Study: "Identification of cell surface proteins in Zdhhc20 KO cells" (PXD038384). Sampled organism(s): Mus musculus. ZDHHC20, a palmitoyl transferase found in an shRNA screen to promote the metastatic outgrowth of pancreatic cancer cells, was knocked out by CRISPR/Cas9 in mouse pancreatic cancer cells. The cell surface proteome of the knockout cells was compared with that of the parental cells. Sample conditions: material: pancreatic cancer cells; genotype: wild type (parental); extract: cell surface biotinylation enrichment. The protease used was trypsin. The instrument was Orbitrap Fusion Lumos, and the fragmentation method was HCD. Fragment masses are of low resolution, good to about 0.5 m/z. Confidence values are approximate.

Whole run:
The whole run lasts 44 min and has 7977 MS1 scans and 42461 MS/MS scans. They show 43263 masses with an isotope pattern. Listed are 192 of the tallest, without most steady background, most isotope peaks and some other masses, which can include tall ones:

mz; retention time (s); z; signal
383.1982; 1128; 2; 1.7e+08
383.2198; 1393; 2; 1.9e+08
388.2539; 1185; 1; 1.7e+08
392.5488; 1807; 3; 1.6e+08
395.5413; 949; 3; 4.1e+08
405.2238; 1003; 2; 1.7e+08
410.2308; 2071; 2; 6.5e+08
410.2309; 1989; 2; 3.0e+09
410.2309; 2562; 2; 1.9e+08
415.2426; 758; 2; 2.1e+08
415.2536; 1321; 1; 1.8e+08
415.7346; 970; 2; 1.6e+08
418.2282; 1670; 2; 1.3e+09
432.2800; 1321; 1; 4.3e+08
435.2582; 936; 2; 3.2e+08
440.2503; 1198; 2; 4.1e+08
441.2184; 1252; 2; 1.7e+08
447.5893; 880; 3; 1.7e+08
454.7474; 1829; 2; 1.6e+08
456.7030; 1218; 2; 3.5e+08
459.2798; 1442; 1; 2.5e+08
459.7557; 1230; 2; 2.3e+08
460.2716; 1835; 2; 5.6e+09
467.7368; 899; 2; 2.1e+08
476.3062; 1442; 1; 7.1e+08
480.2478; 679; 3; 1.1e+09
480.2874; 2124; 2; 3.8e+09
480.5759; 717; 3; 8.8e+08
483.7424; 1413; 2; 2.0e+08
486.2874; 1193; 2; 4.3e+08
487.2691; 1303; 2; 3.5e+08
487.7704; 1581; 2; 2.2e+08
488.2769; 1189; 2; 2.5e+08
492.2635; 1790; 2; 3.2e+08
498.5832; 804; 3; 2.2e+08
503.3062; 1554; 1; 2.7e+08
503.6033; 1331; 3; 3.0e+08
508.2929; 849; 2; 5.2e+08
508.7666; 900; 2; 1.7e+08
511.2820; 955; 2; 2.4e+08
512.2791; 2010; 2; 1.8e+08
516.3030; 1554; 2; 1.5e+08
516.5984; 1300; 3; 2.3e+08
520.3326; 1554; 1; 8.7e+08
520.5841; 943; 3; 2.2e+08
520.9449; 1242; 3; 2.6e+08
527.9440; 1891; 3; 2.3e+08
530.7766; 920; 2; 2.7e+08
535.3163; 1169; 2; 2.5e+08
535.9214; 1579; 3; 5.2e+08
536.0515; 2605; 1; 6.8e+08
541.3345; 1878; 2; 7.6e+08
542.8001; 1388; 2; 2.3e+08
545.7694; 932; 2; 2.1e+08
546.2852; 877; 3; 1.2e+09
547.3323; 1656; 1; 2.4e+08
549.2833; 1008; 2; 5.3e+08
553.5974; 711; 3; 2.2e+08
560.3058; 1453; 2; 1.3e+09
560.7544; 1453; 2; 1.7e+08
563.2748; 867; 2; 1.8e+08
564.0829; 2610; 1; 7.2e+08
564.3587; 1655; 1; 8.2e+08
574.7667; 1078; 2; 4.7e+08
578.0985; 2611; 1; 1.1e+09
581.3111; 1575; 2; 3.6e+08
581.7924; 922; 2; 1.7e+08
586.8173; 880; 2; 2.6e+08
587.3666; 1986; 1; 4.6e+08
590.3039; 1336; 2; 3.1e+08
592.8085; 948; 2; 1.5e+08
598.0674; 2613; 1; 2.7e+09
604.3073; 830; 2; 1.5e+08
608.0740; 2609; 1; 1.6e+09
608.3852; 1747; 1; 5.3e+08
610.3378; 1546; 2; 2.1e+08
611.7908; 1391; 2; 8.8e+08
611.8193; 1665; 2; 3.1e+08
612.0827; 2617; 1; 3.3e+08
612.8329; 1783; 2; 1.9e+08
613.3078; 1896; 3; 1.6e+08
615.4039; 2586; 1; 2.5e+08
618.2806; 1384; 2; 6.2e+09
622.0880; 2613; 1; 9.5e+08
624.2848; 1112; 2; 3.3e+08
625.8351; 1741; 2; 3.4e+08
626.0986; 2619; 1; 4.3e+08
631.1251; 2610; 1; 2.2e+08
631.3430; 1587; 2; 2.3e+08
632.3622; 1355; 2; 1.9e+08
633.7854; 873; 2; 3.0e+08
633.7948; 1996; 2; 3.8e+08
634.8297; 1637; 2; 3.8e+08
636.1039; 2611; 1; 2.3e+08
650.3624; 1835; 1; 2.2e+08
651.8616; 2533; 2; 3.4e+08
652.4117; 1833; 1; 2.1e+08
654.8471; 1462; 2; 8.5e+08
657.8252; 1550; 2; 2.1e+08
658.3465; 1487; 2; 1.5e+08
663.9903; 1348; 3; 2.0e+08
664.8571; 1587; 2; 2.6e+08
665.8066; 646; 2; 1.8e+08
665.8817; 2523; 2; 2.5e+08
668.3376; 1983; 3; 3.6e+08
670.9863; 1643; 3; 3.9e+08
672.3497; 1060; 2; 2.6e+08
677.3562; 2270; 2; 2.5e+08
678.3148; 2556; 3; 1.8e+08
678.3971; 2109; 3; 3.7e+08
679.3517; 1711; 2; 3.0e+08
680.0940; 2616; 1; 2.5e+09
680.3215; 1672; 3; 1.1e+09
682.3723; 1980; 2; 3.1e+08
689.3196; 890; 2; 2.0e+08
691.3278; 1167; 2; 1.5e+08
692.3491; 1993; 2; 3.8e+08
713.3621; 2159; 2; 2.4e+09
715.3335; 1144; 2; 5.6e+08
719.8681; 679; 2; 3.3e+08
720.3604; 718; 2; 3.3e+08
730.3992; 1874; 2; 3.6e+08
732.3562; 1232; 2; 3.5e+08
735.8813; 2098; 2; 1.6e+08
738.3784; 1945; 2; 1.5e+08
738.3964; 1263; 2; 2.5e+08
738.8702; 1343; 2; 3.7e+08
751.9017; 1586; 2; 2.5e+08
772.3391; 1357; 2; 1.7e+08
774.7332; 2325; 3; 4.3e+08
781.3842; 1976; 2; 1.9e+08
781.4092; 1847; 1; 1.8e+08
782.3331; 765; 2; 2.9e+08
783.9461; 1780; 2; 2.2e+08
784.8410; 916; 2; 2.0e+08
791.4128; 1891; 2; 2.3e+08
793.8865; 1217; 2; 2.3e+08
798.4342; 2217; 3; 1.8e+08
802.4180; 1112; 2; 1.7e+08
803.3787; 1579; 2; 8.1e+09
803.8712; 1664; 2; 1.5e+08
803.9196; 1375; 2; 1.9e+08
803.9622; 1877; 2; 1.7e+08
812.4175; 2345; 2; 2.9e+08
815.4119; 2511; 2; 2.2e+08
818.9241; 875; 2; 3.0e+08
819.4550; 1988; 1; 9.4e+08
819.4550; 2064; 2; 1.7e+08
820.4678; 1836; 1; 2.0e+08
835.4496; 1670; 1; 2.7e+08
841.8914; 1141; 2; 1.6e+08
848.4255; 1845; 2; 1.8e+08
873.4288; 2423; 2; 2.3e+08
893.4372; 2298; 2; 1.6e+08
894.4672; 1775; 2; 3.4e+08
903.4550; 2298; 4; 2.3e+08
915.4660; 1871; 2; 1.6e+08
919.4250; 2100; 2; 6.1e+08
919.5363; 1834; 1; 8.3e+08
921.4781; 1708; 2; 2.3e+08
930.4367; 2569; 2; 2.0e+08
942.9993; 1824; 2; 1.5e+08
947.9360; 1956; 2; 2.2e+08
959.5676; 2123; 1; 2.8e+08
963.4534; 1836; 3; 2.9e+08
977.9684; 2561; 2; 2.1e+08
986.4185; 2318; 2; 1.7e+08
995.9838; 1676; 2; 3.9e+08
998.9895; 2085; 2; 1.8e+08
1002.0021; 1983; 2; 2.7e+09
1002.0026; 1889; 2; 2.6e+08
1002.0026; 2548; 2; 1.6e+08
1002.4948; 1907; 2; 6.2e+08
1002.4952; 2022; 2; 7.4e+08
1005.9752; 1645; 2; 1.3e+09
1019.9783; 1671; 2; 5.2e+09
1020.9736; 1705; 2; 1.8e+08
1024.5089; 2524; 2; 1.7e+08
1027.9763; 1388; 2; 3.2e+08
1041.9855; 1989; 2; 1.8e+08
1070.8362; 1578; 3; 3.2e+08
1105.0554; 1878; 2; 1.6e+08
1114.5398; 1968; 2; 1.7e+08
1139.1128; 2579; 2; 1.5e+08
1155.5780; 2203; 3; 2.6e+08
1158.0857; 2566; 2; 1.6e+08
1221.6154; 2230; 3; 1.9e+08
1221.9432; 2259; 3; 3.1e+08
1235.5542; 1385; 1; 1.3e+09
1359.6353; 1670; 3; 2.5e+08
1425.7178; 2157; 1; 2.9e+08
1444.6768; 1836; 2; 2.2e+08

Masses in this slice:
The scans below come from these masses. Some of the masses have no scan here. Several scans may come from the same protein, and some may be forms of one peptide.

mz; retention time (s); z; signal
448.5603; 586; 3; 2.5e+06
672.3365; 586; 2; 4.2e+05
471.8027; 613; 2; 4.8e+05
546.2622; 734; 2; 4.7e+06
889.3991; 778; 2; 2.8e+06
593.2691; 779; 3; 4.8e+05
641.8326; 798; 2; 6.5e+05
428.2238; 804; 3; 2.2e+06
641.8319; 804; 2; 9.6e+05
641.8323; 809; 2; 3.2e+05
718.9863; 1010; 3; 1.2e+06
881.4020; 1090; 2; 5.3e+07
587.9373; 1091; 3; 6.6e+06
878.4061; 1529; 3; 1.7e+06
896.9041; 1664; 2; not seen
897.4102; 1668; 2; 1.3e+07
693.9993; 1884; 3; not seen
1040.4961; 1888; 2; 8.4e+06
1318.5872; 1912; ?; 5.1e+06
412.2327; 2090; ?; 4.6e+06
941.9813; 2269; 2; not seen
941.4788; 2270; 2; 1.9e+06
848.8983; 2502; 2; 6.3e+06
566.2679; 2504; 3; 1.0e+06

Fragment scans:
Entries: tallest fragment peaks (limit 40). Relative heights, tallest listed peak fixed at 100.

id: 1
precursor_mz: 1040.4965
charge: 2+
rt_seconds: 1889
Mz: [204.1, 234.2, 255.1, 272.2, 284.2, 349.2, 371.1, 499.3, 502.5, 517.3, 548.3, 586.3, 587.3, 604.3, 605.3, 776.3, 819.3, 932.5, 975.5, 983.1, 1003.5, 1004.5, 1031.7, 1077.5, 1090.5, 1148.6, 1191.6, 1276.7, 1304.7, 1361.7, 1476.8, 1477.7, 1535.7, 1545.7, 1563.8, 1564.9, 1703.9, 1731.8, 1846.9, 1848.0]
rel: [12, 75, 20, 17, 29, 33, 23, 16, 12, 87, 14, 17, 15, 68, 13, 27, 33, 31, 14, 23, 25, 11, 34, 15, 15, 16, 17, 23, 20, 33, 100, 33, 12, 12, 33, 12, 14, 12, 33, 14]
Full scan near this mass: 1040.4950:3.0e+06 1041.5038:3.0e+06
Peaks accounted for: 234.2 is y2, 349.2 is y3, 517.3 is y5, 604.3 is y6, 776.3 is y8, 1077.5 is y11, 1148.6 is y12, 1477.7 is y15, 983.1 is y19++, 272.2 is b2, 819.3 is b7, 932.5 is b8, 1003.5 is b9, 1090.5 is b10, 1191.6 is b11, 1304.7 is b12, 1361.7 is b13, 1476.8 is b14, 1563.8 is b15, 1731.8 is b17, 1846.9 is b18, 499.3 is y5-H2O, 255.1 is b2-NH3, 1545.7 is b15-H2O, 975.5 is a9, 1276.7 is a12, 1535.7 is a15, 1703.9 is a17, 586.3 is b5-NH3 or y6-H2O, 1031.7 is precursor-H2O++, 605.3 is y6 isotope, 1004.5 is b9 isotope, 1564.9 is b15 isotope, 1848.0 is b18 isotope
Suggested sequence: DRPSFSEIASTLGDSPADSK (secure, 99%)

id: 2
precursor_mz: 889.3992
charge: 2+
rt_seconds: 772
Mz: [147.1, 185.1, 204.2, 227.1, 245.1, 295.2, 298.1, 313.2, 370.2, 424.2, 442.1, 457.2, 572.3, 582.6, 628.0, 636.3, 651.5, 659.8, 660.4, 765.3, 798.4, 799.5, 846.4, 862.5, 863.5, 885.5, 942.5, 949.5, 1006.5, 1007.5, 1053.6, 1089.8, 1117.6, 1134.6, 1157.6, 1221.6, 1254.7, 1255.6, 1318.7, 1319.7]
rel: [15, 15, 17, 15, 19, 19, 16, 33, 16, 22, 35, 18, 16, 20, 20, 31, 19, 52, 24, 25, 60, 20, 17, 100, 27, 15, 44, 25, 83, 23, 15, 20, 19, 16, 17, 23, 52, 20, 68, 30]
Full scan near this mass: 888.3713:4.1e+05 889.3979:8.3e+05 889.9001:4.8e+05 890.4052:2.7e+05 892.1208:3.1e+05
Peaks accounted for: 147.1 is y1, 636.3 is y5, 765.3 is y6, 862.5 is y7, 949.5 is y8, 1006.5 is y9, 1134.6 is y10, 1221.6 is y11, 1318.7 is y12, 659.8 is y12++, 245.1 is b2, 1117.6 is y10-NH3, 227.1 is b2-H2O, 298.1 is b3-H2O, 442.1 is b5-H2O, 863.5 is y7 isotope, 1007.5 is y9 isotope, 1319.7 is y12 isotope
Suggested sequence: EDAGSPSQGSPETM[Oxidation]QLK (secure, 99%)

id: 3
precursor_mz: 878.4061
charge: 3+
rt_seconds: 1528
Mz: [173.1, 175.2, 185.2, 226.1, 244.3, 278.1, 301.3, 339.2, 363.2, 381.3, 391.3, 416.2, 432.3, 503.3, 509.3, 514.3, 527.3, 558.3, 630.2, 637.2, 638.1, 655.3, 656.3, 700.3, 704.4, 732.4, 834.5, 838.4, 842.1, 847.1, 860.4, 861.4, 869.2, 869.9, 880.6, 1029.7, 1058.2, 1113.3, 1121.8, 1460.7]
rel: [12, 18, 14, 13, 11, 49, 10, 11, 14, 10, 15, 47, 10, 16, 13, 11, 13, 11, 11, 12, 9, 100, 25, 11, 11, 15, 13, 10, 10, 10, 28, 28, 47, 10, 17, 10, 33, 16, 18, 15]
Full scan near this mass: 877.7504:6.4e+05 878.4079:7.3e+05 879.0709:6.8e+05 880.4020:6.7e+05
Peaks accounted for: 558.3 is y5, 655.3 is y6, 514.3 is y9++, 700.3 is y13++, 1058.2 is y20++, 278.1 is b3, 391.3 is b4, 861.4 is b17++, 637.2 is y6-H2O, 363.2 is a4, 1029.7 is y19++ or b20-H2O++, 1121.8 is y21++ or b11, 656.3 is y6 isotope
Suggested sequence: GGYLQGNMSGRLPSMGDQEPPGQEK (probable, 90%)

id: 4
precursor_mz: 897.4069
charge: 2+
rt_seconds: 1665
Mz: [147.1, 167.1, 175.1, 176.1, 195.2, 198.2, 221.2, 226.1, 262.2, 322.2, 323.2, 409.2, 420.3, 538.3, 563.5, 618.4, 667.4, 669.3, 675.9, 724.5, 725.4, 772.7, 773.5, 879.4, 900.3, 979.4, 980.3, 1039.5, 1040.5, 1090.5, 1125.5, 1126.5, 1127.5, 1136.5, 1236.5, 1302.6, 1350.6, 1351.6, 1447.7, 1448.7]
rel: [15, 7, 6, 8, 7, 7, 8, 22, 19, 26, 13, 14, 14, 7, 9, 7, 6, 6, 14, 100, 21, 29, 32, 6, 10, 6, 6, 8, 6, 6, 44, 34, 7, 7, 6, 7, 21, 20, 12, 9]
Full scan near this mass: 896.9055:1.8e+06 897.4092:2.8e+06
Peaks accounted for: 147.1 is y1, 262.2 is y2, 409.2 is y3, 538.3 is y4, 669.3 is y5, 900.3 is y7, 1125.5 is y9, 563.5 is y9++, 1350.6 is y11, 675.9 is y11++, 1447.7 is y12, 724.5 is y12++, 772.7 is y13++, 1236.5 is y10-NH3, 618.4 is y10-H2O++, 221.2 is a2, 1126.5 is y9 isotope, 1351.6 is y11 isotope, 1448.7 is y12 isotope
Suggested sequence: FTPPPQPQQCMEFDK with an M+1 precursor (secure, 99%)

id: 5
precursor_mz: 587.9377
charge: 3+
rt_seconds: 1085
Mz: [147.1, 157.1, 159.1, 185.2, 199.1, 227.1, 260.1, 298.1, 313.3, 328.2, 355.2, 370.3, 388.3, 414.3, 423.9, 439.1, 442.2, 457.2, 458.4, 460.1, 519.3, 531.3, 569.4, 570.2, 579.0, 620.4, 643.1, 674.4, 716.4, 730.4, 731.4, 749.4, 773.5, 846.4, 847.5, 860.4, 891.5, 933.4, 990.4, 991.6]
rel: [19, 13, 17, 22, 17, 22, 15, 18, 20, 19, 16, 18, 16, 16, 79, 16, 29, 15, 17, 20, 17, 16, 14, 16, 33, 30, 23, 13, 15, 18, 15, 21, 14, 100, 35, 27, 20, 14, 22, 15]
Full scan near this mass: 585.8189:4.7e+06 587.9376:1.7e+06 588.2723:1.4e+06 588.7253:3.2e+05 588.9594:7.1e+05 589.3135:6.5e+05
Compared with scan 2, the neutral mass is about 15.99 Da lighter. Recurring here: scan 2's y1. Shifted by that mass: that scan's y5 to 620.4, y6 to 749.4, y7 to 846.4, y8 to 933.4, y9 to 990.4.
Peaks accounted for: 147.1 is y1, 388.3 is y3, 519.3 is y4, 620.4 is y5, 749.4 is y6, 846.4 is y7, 423.9 is y7++, 933.4 is y8, 990.4 is y9, 460.1 is b5, 370.3 is y3-H2O, 227.1 is b2-H2O, 298.1 is b3-H2O, 355.2 is b4-H2O, 442.2 is b5-H2O, 260.1 is y2 or y4++, 847.5 is y7 isotope, 991.6 is y9 isotope
Suggested sequence: EDAGSPSQGSPETMQLK (secure, 99%)

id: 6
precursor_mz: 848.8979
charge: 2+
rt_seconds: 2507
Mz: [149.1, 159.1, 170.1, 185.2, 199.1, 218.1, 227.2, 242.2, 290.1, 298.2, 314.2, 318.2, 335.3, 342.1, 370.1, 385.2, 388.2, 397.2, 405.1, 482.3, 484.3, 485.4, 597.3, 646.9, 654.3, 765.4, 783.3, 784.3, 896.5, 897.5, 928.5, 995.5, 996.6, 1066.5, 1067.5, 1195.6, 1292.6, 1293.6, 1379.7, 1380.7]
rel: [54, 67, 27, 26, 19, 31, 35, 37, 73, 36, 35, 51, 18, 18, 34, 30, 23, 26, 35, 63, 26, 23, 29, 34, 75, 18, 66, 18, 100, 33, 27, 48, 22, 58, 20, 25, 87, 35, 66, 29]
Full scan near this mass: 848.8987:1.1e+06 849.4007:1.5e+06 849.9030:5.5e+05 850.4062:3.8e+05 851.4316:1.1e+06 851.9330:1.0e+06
Peaks accounted for: 335.3 is y3, 482.3 is y4, 597.3 is y5, 654.3 is y6, 783.3 is y7, 896.5 is y8, 995.5 is y9, 1066.5 is y10, 1195.6 is y11, 1292.6 is y12, 646.9 is y12++, 1379.7 is y13, 318.2 is b2, 405.1 is b3, 765.4 is y7-H2O, 484.3 is b4-H2O, 290.1 is a2, 784.3 is y7 isotope, 897.5 is y8 isotope, 996.6 is y9 isotope, 1067.5 is y10 isotope, 1293.6 is y12 isotope, 1380.7 is y13 isotope
Suggested sequence: WMSPEAVLEGDFSTK (secure, 99%)

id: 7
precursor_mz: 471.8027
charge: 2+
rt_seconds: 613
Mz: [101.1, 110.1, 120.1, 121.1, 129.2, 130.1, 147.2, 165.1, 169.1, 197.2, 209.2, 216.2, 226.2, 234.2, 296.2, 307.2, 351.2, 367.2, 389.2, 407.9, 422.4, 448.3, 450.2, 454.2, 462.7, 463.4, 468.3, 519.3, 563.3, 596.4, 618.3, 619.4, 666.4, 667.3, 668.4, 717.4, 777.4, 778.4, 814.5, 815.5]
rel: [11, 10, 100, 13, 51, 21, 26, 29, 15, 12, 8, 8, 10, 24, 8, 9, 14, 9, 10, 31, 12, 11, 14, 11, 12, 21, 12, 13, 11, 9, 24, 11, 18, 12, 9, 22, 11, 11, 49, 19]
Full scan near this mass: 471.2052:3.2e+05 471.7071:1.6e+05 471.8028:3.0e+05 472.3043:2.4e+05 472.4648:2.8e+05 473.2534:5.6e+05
Peaks accounted for: 147.2 is y1, 234.2 is y2, 448.3 is y4, 519.3 is y5, 618.3 is y6, 717.4 is y7, 814.5 is y8, 407.9 is y8++, 226.2 is b2, 596.4 is b6, 129.2 is y1-H2O, 209.2 is b2-NH3, 307.2 is b3-H2O, 101.1 is a1, 462.7 is precursor-H2O++, 619.4 is y6 isotope, 815.5 is y8 isotope
Suggested sequence: KPVVATISK (secure, 99%)

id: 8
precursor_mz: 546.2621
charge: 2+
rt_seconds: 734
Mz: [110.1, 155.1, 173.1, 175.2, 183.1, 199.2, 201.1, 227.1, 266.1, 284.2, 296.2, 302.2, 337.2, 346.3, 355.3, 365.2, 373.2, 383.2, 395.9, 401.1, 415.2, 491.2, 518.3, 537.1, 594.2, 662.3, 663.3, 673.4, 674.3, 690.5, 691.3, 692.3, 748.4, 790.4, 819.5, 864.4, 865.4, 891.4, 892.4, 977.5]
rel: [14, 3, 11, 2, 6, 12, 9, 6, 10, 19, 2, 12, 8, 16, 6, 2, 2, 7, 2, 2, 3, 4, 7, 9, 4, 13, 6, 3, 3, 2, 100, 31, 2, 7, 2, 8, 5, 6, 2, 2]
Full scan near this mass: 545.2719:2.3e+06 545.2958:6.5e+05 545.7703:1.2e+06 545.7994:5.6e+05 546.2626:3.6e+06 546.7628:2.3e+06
Peaks accounted for: 175.2 is y1, 491.2 is y5, 594.2 is y6, 691.3 is y7, 346.3 is y7++, 790.4 is y8, 395.9 is y8++, 891.4 is y9, 201.1 is b2, 302.2 is b3, 401.1 is b4, 673.4 is y7-H2O, 674.3 is y7-NH3, 337.2 is y7-H2O++, 183.1 is b2-H2O, 284.2 is b3-H2O, 383.2 is b4-H2O, 173.1 is a2, 373.2 is a4, 537.1 is precursor-H2O++, 692.3 is y7 isotope, 892.4 is y9 isotope
Suggested sequence: EATVPCSATGR (secure, 99%)

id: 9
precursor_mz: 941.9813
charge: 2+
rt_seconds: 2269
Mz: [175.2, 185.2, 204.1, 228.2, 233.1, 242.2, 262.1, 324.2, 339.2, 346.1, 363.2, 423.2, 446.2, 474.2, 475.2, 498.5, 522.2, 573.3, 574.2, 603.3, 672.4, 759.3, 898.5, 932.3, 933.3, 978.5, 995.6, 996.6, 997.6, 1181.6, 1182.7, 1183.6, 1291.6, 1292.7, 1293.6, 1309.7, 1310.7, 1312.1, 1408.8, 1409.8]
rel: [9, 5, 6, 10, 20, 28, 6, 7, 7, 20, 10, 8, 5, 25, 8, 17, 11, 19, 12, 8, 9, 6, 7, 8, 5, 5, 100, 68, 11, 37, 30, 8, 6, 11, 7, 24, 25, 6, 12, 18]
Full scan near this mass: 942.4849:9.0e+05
Peaks accounted for: 175.2 is y1, 672.4 is y5, 898.5 is y7, 995.6 is y8, 498.5 is y8++, 1181.6 is y10, 1309.7 is y11, 1408.8 is y12, 233.1 is b2, 346.1 is b3, 978.5 is y8-NH3, 1291.6 is b12-H2O, 446.2 is a4, 474.2 is b4 or y3, 573.3 is b5 or y4, 1292.7 is y11-NH3 or b12-NH3, 996.6 is y8 isotope, 1182.7 is y10 isotope
Suggested sequence: CELQVQGEPPEVVWLR with an M+1 precursor (probable, 90%); or CELQ[Deamidated]VQGEPPEVVWLR (outside chance, 5%)

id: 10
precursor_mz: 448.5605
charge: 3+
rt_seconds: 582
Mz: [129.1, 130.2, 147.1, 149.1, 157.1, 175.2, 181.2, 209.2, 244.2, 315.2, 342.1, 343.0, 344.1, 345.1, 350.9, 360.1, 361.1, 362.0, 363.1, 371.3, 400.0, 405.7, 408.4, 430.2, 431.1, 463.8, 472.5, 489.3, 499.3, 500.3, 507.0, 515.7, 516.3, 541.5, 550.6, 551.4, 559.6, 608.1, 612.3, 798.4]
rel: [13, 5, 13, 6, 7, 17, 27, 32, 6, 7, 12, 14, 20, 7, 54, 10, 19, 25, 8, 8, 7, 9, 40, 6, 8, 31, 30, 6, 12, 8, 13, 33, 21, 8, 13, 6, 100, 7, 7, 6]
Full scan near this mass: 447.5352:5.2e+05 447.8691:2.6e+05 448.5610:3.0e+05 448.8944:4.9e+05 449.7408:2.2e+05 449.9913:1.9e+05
Peaks accounted for: 175.2 is y1, 516.3 is y4, 350.9 is y6++, 408.4 is y7++, 472.5 is y8++, 515.7 is y9++, 559.6 is y10++, 608.1 is y11++, 157.1 is y1-H2O, 371.3 is y3-NH3, 499.3 is y4-NH3, 612.3 is y5-NH3, 798.4 is y7-NH3, 550.6 is y10-H2O++, 209.2 is b2-H2O, 405.7 is y11+++ or b8-H2O++, 507.0 is y9-H2O++ or b10++
Suggested sequence: EPSSQDALQGRR (secure, 99%)

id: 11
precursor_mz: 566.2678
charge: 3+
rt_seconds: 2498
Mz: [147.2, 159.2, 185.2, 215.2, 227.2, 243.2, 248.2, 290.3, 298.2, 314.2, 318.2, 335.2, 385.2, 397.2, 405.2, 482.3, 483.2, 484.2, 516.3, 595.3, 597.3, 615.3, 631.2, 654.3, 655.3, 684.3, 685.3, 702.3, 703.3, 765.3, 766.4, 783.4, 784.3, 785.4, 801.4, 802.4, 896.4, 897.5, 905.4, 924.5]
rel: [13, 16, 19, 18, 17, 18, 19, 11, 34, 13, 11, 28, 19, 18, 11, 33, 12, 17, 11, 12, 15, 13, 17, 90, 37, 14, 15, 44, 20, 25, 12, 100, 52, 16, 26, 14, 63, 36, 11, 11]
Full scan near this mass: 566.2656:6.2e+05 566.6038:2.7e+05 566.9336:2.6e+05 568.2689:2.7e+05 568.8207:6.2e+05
The same neutral mass as scan 6, in a different charge state and at about the same time. The peaks in common include that scan's b3, y3, y4, y5, y6, y7 and y8.
Peaks accounted for: 147.2 is y1, 248.2 is y2, 335.2 is y3, 482.3 is y4, 597.3 is y5, 654.3 is y6, 783.4 is y7, 896.4 is y8, 405.2 is b3, 631.2 is b5, 702.3 is b6, 801.4 is b7, 765.3 is y7-H2O, 484.2 is b4-H2O, 684.3 is b6-H2O, 318.2 is b2 or y3-NH3, 483.2 is y4 isotope, 655.3 is y6 isotope, 703.3 is b6 isotope, 766.4 is y7-H2O isotope, 784.3 is y7 isotope, 802.4 is b7 isotope, 897.5 is y8 isotope
Suggested sequence: WMSPEAVLEGDFSTK (secure, 99%)

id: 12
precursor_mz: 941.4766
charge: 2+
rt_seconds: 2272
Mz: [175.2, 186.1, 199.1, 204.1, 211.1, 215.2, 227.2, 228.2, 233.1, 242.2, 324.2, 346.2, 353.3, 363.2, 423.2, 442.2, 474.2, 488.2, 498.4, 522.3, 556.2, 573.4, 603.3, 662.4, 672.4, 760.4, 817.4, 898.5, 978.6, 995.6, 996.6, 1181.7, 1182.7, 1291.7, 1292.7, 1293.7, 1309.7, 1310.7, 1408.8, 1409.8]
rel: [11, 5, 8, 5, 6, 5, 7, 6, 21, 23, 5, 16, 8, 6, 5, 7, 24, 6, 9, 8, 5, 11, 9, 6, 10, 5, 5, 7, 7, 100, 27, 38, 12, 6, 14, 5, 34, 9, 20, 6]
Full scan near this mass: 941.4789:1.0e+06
Peaks accounted for: 175.2 is y1, 672.4 is y5, 898.5 is y7, 995.6 is y8, 498.4 is y8++, 1181.7 is y10, 1309.7 is y11, 1408.8 is y12, 233.1 is b2, 346.2 is b3, 978.6 is y8-NH3, 215.2 is b2-H2O, 556.2 is b5-NH3, 474.2 is b4 or y3, 573.4 is y4 or b5, 1292.7 is b12-NH3 or y11-NH3, 996.6 is y8 isotope, 1182.7 is y10 isotope, 1310.7 is y11 isotope, 1409.8 is y12 isotope
Suggested sequence: CELQVQGEPPEVVWLR (secure, 99%)

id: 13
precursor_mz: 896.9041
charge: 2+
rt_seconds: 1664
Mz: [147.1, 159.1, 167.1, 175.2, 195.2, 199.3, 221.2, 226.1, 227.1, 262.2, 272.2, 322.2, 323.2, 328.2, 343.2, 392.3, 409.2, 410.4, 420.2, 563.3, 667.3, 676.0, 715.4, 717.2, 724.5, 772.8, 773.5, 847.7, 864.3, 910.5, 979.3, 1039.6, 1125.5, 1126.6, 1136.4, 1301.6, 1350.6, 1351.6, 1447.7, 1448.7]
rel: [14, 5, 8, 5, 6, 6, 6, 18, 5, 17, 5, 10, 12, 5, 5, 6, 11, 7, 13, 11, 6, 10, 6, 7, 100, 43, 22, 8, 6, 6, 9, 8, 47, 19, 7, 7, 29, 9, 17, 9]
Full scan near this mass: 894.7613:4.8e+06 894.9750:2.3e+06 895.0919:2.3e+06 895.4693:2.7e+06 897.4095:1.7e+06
Peaks accounted for: 147.1 is y1, 262.2 is y2, 409.2 is y3, 1125.5 is y9, 563.3 is y9++, 1350.6 is y11, 676.0 is y11++, 1447.7 is y12, 724.5 is y12++, 772.8 is y13++, 392.3 is y3-NH3, 715.4 is y12-H2O++, 328.2 is b3-H2O, 221.2 is a2, 1126.6 is y9 isotope, 1351.6 is y11 isotope, 1448.7 is y12 isotope
Suggested sequence: FTPPPQPQQCMEFDK (secure, 99%)

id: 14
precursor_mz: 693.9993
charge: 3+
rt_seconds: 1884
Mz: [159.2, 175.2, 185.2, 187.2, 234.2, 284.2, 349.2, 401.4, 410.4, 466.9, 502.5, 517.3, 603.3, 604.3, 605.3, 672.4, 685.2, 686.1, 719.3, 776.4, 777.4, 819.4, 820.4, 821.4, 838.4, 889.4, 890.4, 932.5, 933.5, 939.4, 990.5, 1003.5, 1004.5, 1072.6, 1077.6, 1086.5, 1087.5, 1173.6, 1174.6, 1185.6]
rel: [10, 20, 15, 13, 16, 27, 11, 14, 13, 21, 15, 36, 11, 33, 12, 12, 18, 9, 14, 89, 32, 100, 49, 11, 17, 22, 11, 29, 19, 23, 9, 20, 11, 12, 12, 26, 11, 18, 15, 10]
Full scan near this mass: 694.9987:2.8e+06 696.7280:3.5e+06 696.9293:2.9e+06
The same neutral mass as scan 1, at another charge and at about the same time. Shared peaks include that scan's b8, b9, y2, y3, y5, y6, y8 and y11.
Peaks accounted for: 234.2 is y2, 349.2 is y3, 175.2 is y3++, 517.3 is y5, 604.3 is y6, 719.3 is y7, 776.4 is y8, 889.4 is y9, 990.5 is y10, 1077.6 is y11, 185.2 is b3++, 603.3 is b5, 819.4 is b7, 410.4 is b7++, 932.5 is b8, 466.9 is b8++, 1003.5 is b9, 502.5 is b9++, 1072.6 is b10-H2O, 1173.6 is b11-H2O, 672.4 is b13-H2O++ or b6-H2O, 605.3 is y6 isotope, 777.4 is y8 isotope, 820.4 is b7 isotope, 890.4 is y9 isotope, 933.5 is b8 isotope, 1004.5 is b9 isotope, 1174.6 is b11-H2O isotope
Suggested sequence: DRPSFSEIASTLGDSPADSK (secure, 99%)

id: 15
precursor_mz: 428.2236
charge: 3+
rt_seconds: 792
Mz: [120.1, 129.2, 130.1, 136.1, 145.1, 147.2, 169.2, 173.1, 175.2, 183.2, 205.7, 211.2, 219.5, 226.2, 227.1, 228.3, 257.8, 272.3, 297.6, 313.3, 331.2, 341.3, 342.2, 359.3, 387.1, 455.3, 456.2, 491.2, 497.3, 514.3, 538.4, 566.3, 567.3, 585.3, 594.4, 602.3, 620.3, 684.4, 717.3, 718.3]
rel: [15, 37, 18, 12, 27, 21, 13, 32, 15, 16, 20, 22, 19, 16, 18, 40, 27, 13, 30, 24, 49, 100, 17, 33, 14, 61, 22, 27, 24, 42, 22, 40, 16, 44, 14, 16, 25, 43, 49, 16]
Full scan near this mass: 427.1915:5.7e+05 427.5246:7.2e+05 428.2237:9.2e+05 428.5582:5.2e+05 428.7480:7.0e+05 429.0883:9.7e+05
Peaks accounted for: 147.2 is y1, 331.2 is y3, 491.2 is y5, 620.3 is y6, 717.3 is y7, 359.3 is y7++, 228.3 is b2, 341.3 is b3, 566.3 is b5, 129.2 is y1-H2O, 602.3 is y6-H2O, 313.3 is a3, 538.4 is a5, 567.3 is b5 isotope, 718.3 is y7 isotope
Suggested sequence: ARLPQPEGCPSK (secure, 99%)

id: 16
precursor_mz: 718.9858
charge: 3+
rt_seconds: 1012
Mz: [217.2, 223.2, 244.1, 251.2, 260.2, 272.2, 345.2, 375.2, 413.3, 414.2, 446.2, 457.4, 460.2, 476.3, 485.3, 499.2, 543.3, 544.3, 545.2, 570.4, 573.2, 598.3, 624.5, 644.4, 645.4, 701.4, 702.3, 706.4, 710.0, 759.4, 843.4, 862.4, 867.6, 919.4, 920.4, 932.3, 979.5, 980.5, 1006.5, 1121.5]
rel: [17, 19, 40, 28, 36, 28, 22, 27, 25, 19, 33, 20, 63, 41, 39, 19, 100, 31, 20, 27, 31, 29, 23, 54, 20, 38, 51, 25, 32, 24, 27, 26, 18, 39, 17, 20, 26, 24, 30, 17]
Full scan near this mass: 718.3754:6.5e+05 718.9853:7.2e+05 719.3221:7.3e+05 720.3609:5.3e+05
Peaks accounted for: 446.2 is y4, 543.3 is y5, 272.2 is y5++, 644.4 is y6, 759.4 is y7, 862.4 is y8, 919.4 is y9, 460.2 is y9++, 1006.5 is y10, 1121.5 is y11, 251.2 is b2, 499.2 is b4, 244.1 is y2-H2O, 843.4 is b8-H2O, 223.2 is a2, 544.3 is y5 isotope, 645.4 is y6 isotope, 920.4 is y9 isotope
Suggested sequence: HLFTSTSSATDSGCDTPPSSR with an M+1 precursor (secure, 99%)

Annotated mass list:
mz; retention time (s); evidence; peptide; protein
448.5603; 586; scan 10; EPSSQDALQGRR; Ptk7
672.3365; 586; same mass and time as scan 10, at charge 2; EPSSQDALQGRR; Ptk7
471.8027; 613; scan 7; KPVVATISK; Slc7a11
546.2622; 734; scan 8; EATVPCSATGR; Ptk7
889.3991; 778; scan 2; EDAGSPSQGSPETM[Oxidation]QLK; Slc7a6
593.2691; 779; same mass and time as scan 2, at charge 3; EDAGSPSQGSPETM[Oxidation]QLK; Slc7a6
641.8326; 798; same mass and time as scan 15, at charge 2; ARLPQPEGCPSK; Ptk7
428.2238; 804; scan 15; ARLPQPEGCPSK; Ptk7
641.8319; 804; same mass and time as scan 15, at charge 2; ARLPQPEGCPSK; Ptk7
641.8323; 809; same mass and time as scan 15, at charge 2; ARLPQPEGCPSK; Ptk7
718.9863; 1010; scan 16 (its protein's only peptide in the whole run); HLFTSTSSATDSGCDTPPSSR with an M+1 precursor; Slco4a1 (rests on one peptide)
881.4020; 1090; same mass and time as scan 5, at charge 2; EDAGSPSQGSPETMQLK; Slc7a6
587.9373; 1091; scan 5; EDAGSPSQGSPETMQLK; Slc7a6
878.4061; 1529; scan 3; GGYLQGNMSGRLPSMGDQEPPGQEK; Slc7a11
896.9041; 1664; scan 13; FTPPPQPQQCMEFDK; Ptk7
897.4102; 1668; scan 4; FTPPPQPQQCMEFDK with an M+1 precursor; Ptk7
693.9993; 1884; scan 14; DRPSFSEIASTLGDSPADSK; Ptk7
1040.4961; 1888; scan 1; DRPSFSEIASTLGDSPADSK; Ptk7
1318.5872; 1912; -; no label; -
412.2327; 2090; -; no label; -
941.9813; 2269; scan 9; CELQVQGEPPEVVWLR with an M+1 precursor; Axl
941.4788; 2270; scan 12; CELQVQGEPPEVVWLR; Axl
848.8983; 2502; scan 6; WMSPEAVLEGDFSTK; Ptk7
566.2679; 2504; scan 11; WMSPEAVLEGDFSTK; Ptk7

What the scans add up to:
- Scans 1, 4, 6, 8, 10, 11, 13, 14 and 15: 6 peptides of Inactive tyrosine-protein kinase 7 (Ptk7, Q8BKG3). These scans cover residues 29-40, 496-521, 964-978, 1016-1027 and 1042-1061 of its 1062 residues.
- Scans 3 and 7: 2 peptides of Cystine/glutamate transporter (Slc7a11, Q9WTR6). These scans cover residues 4-37 of its 502 residues.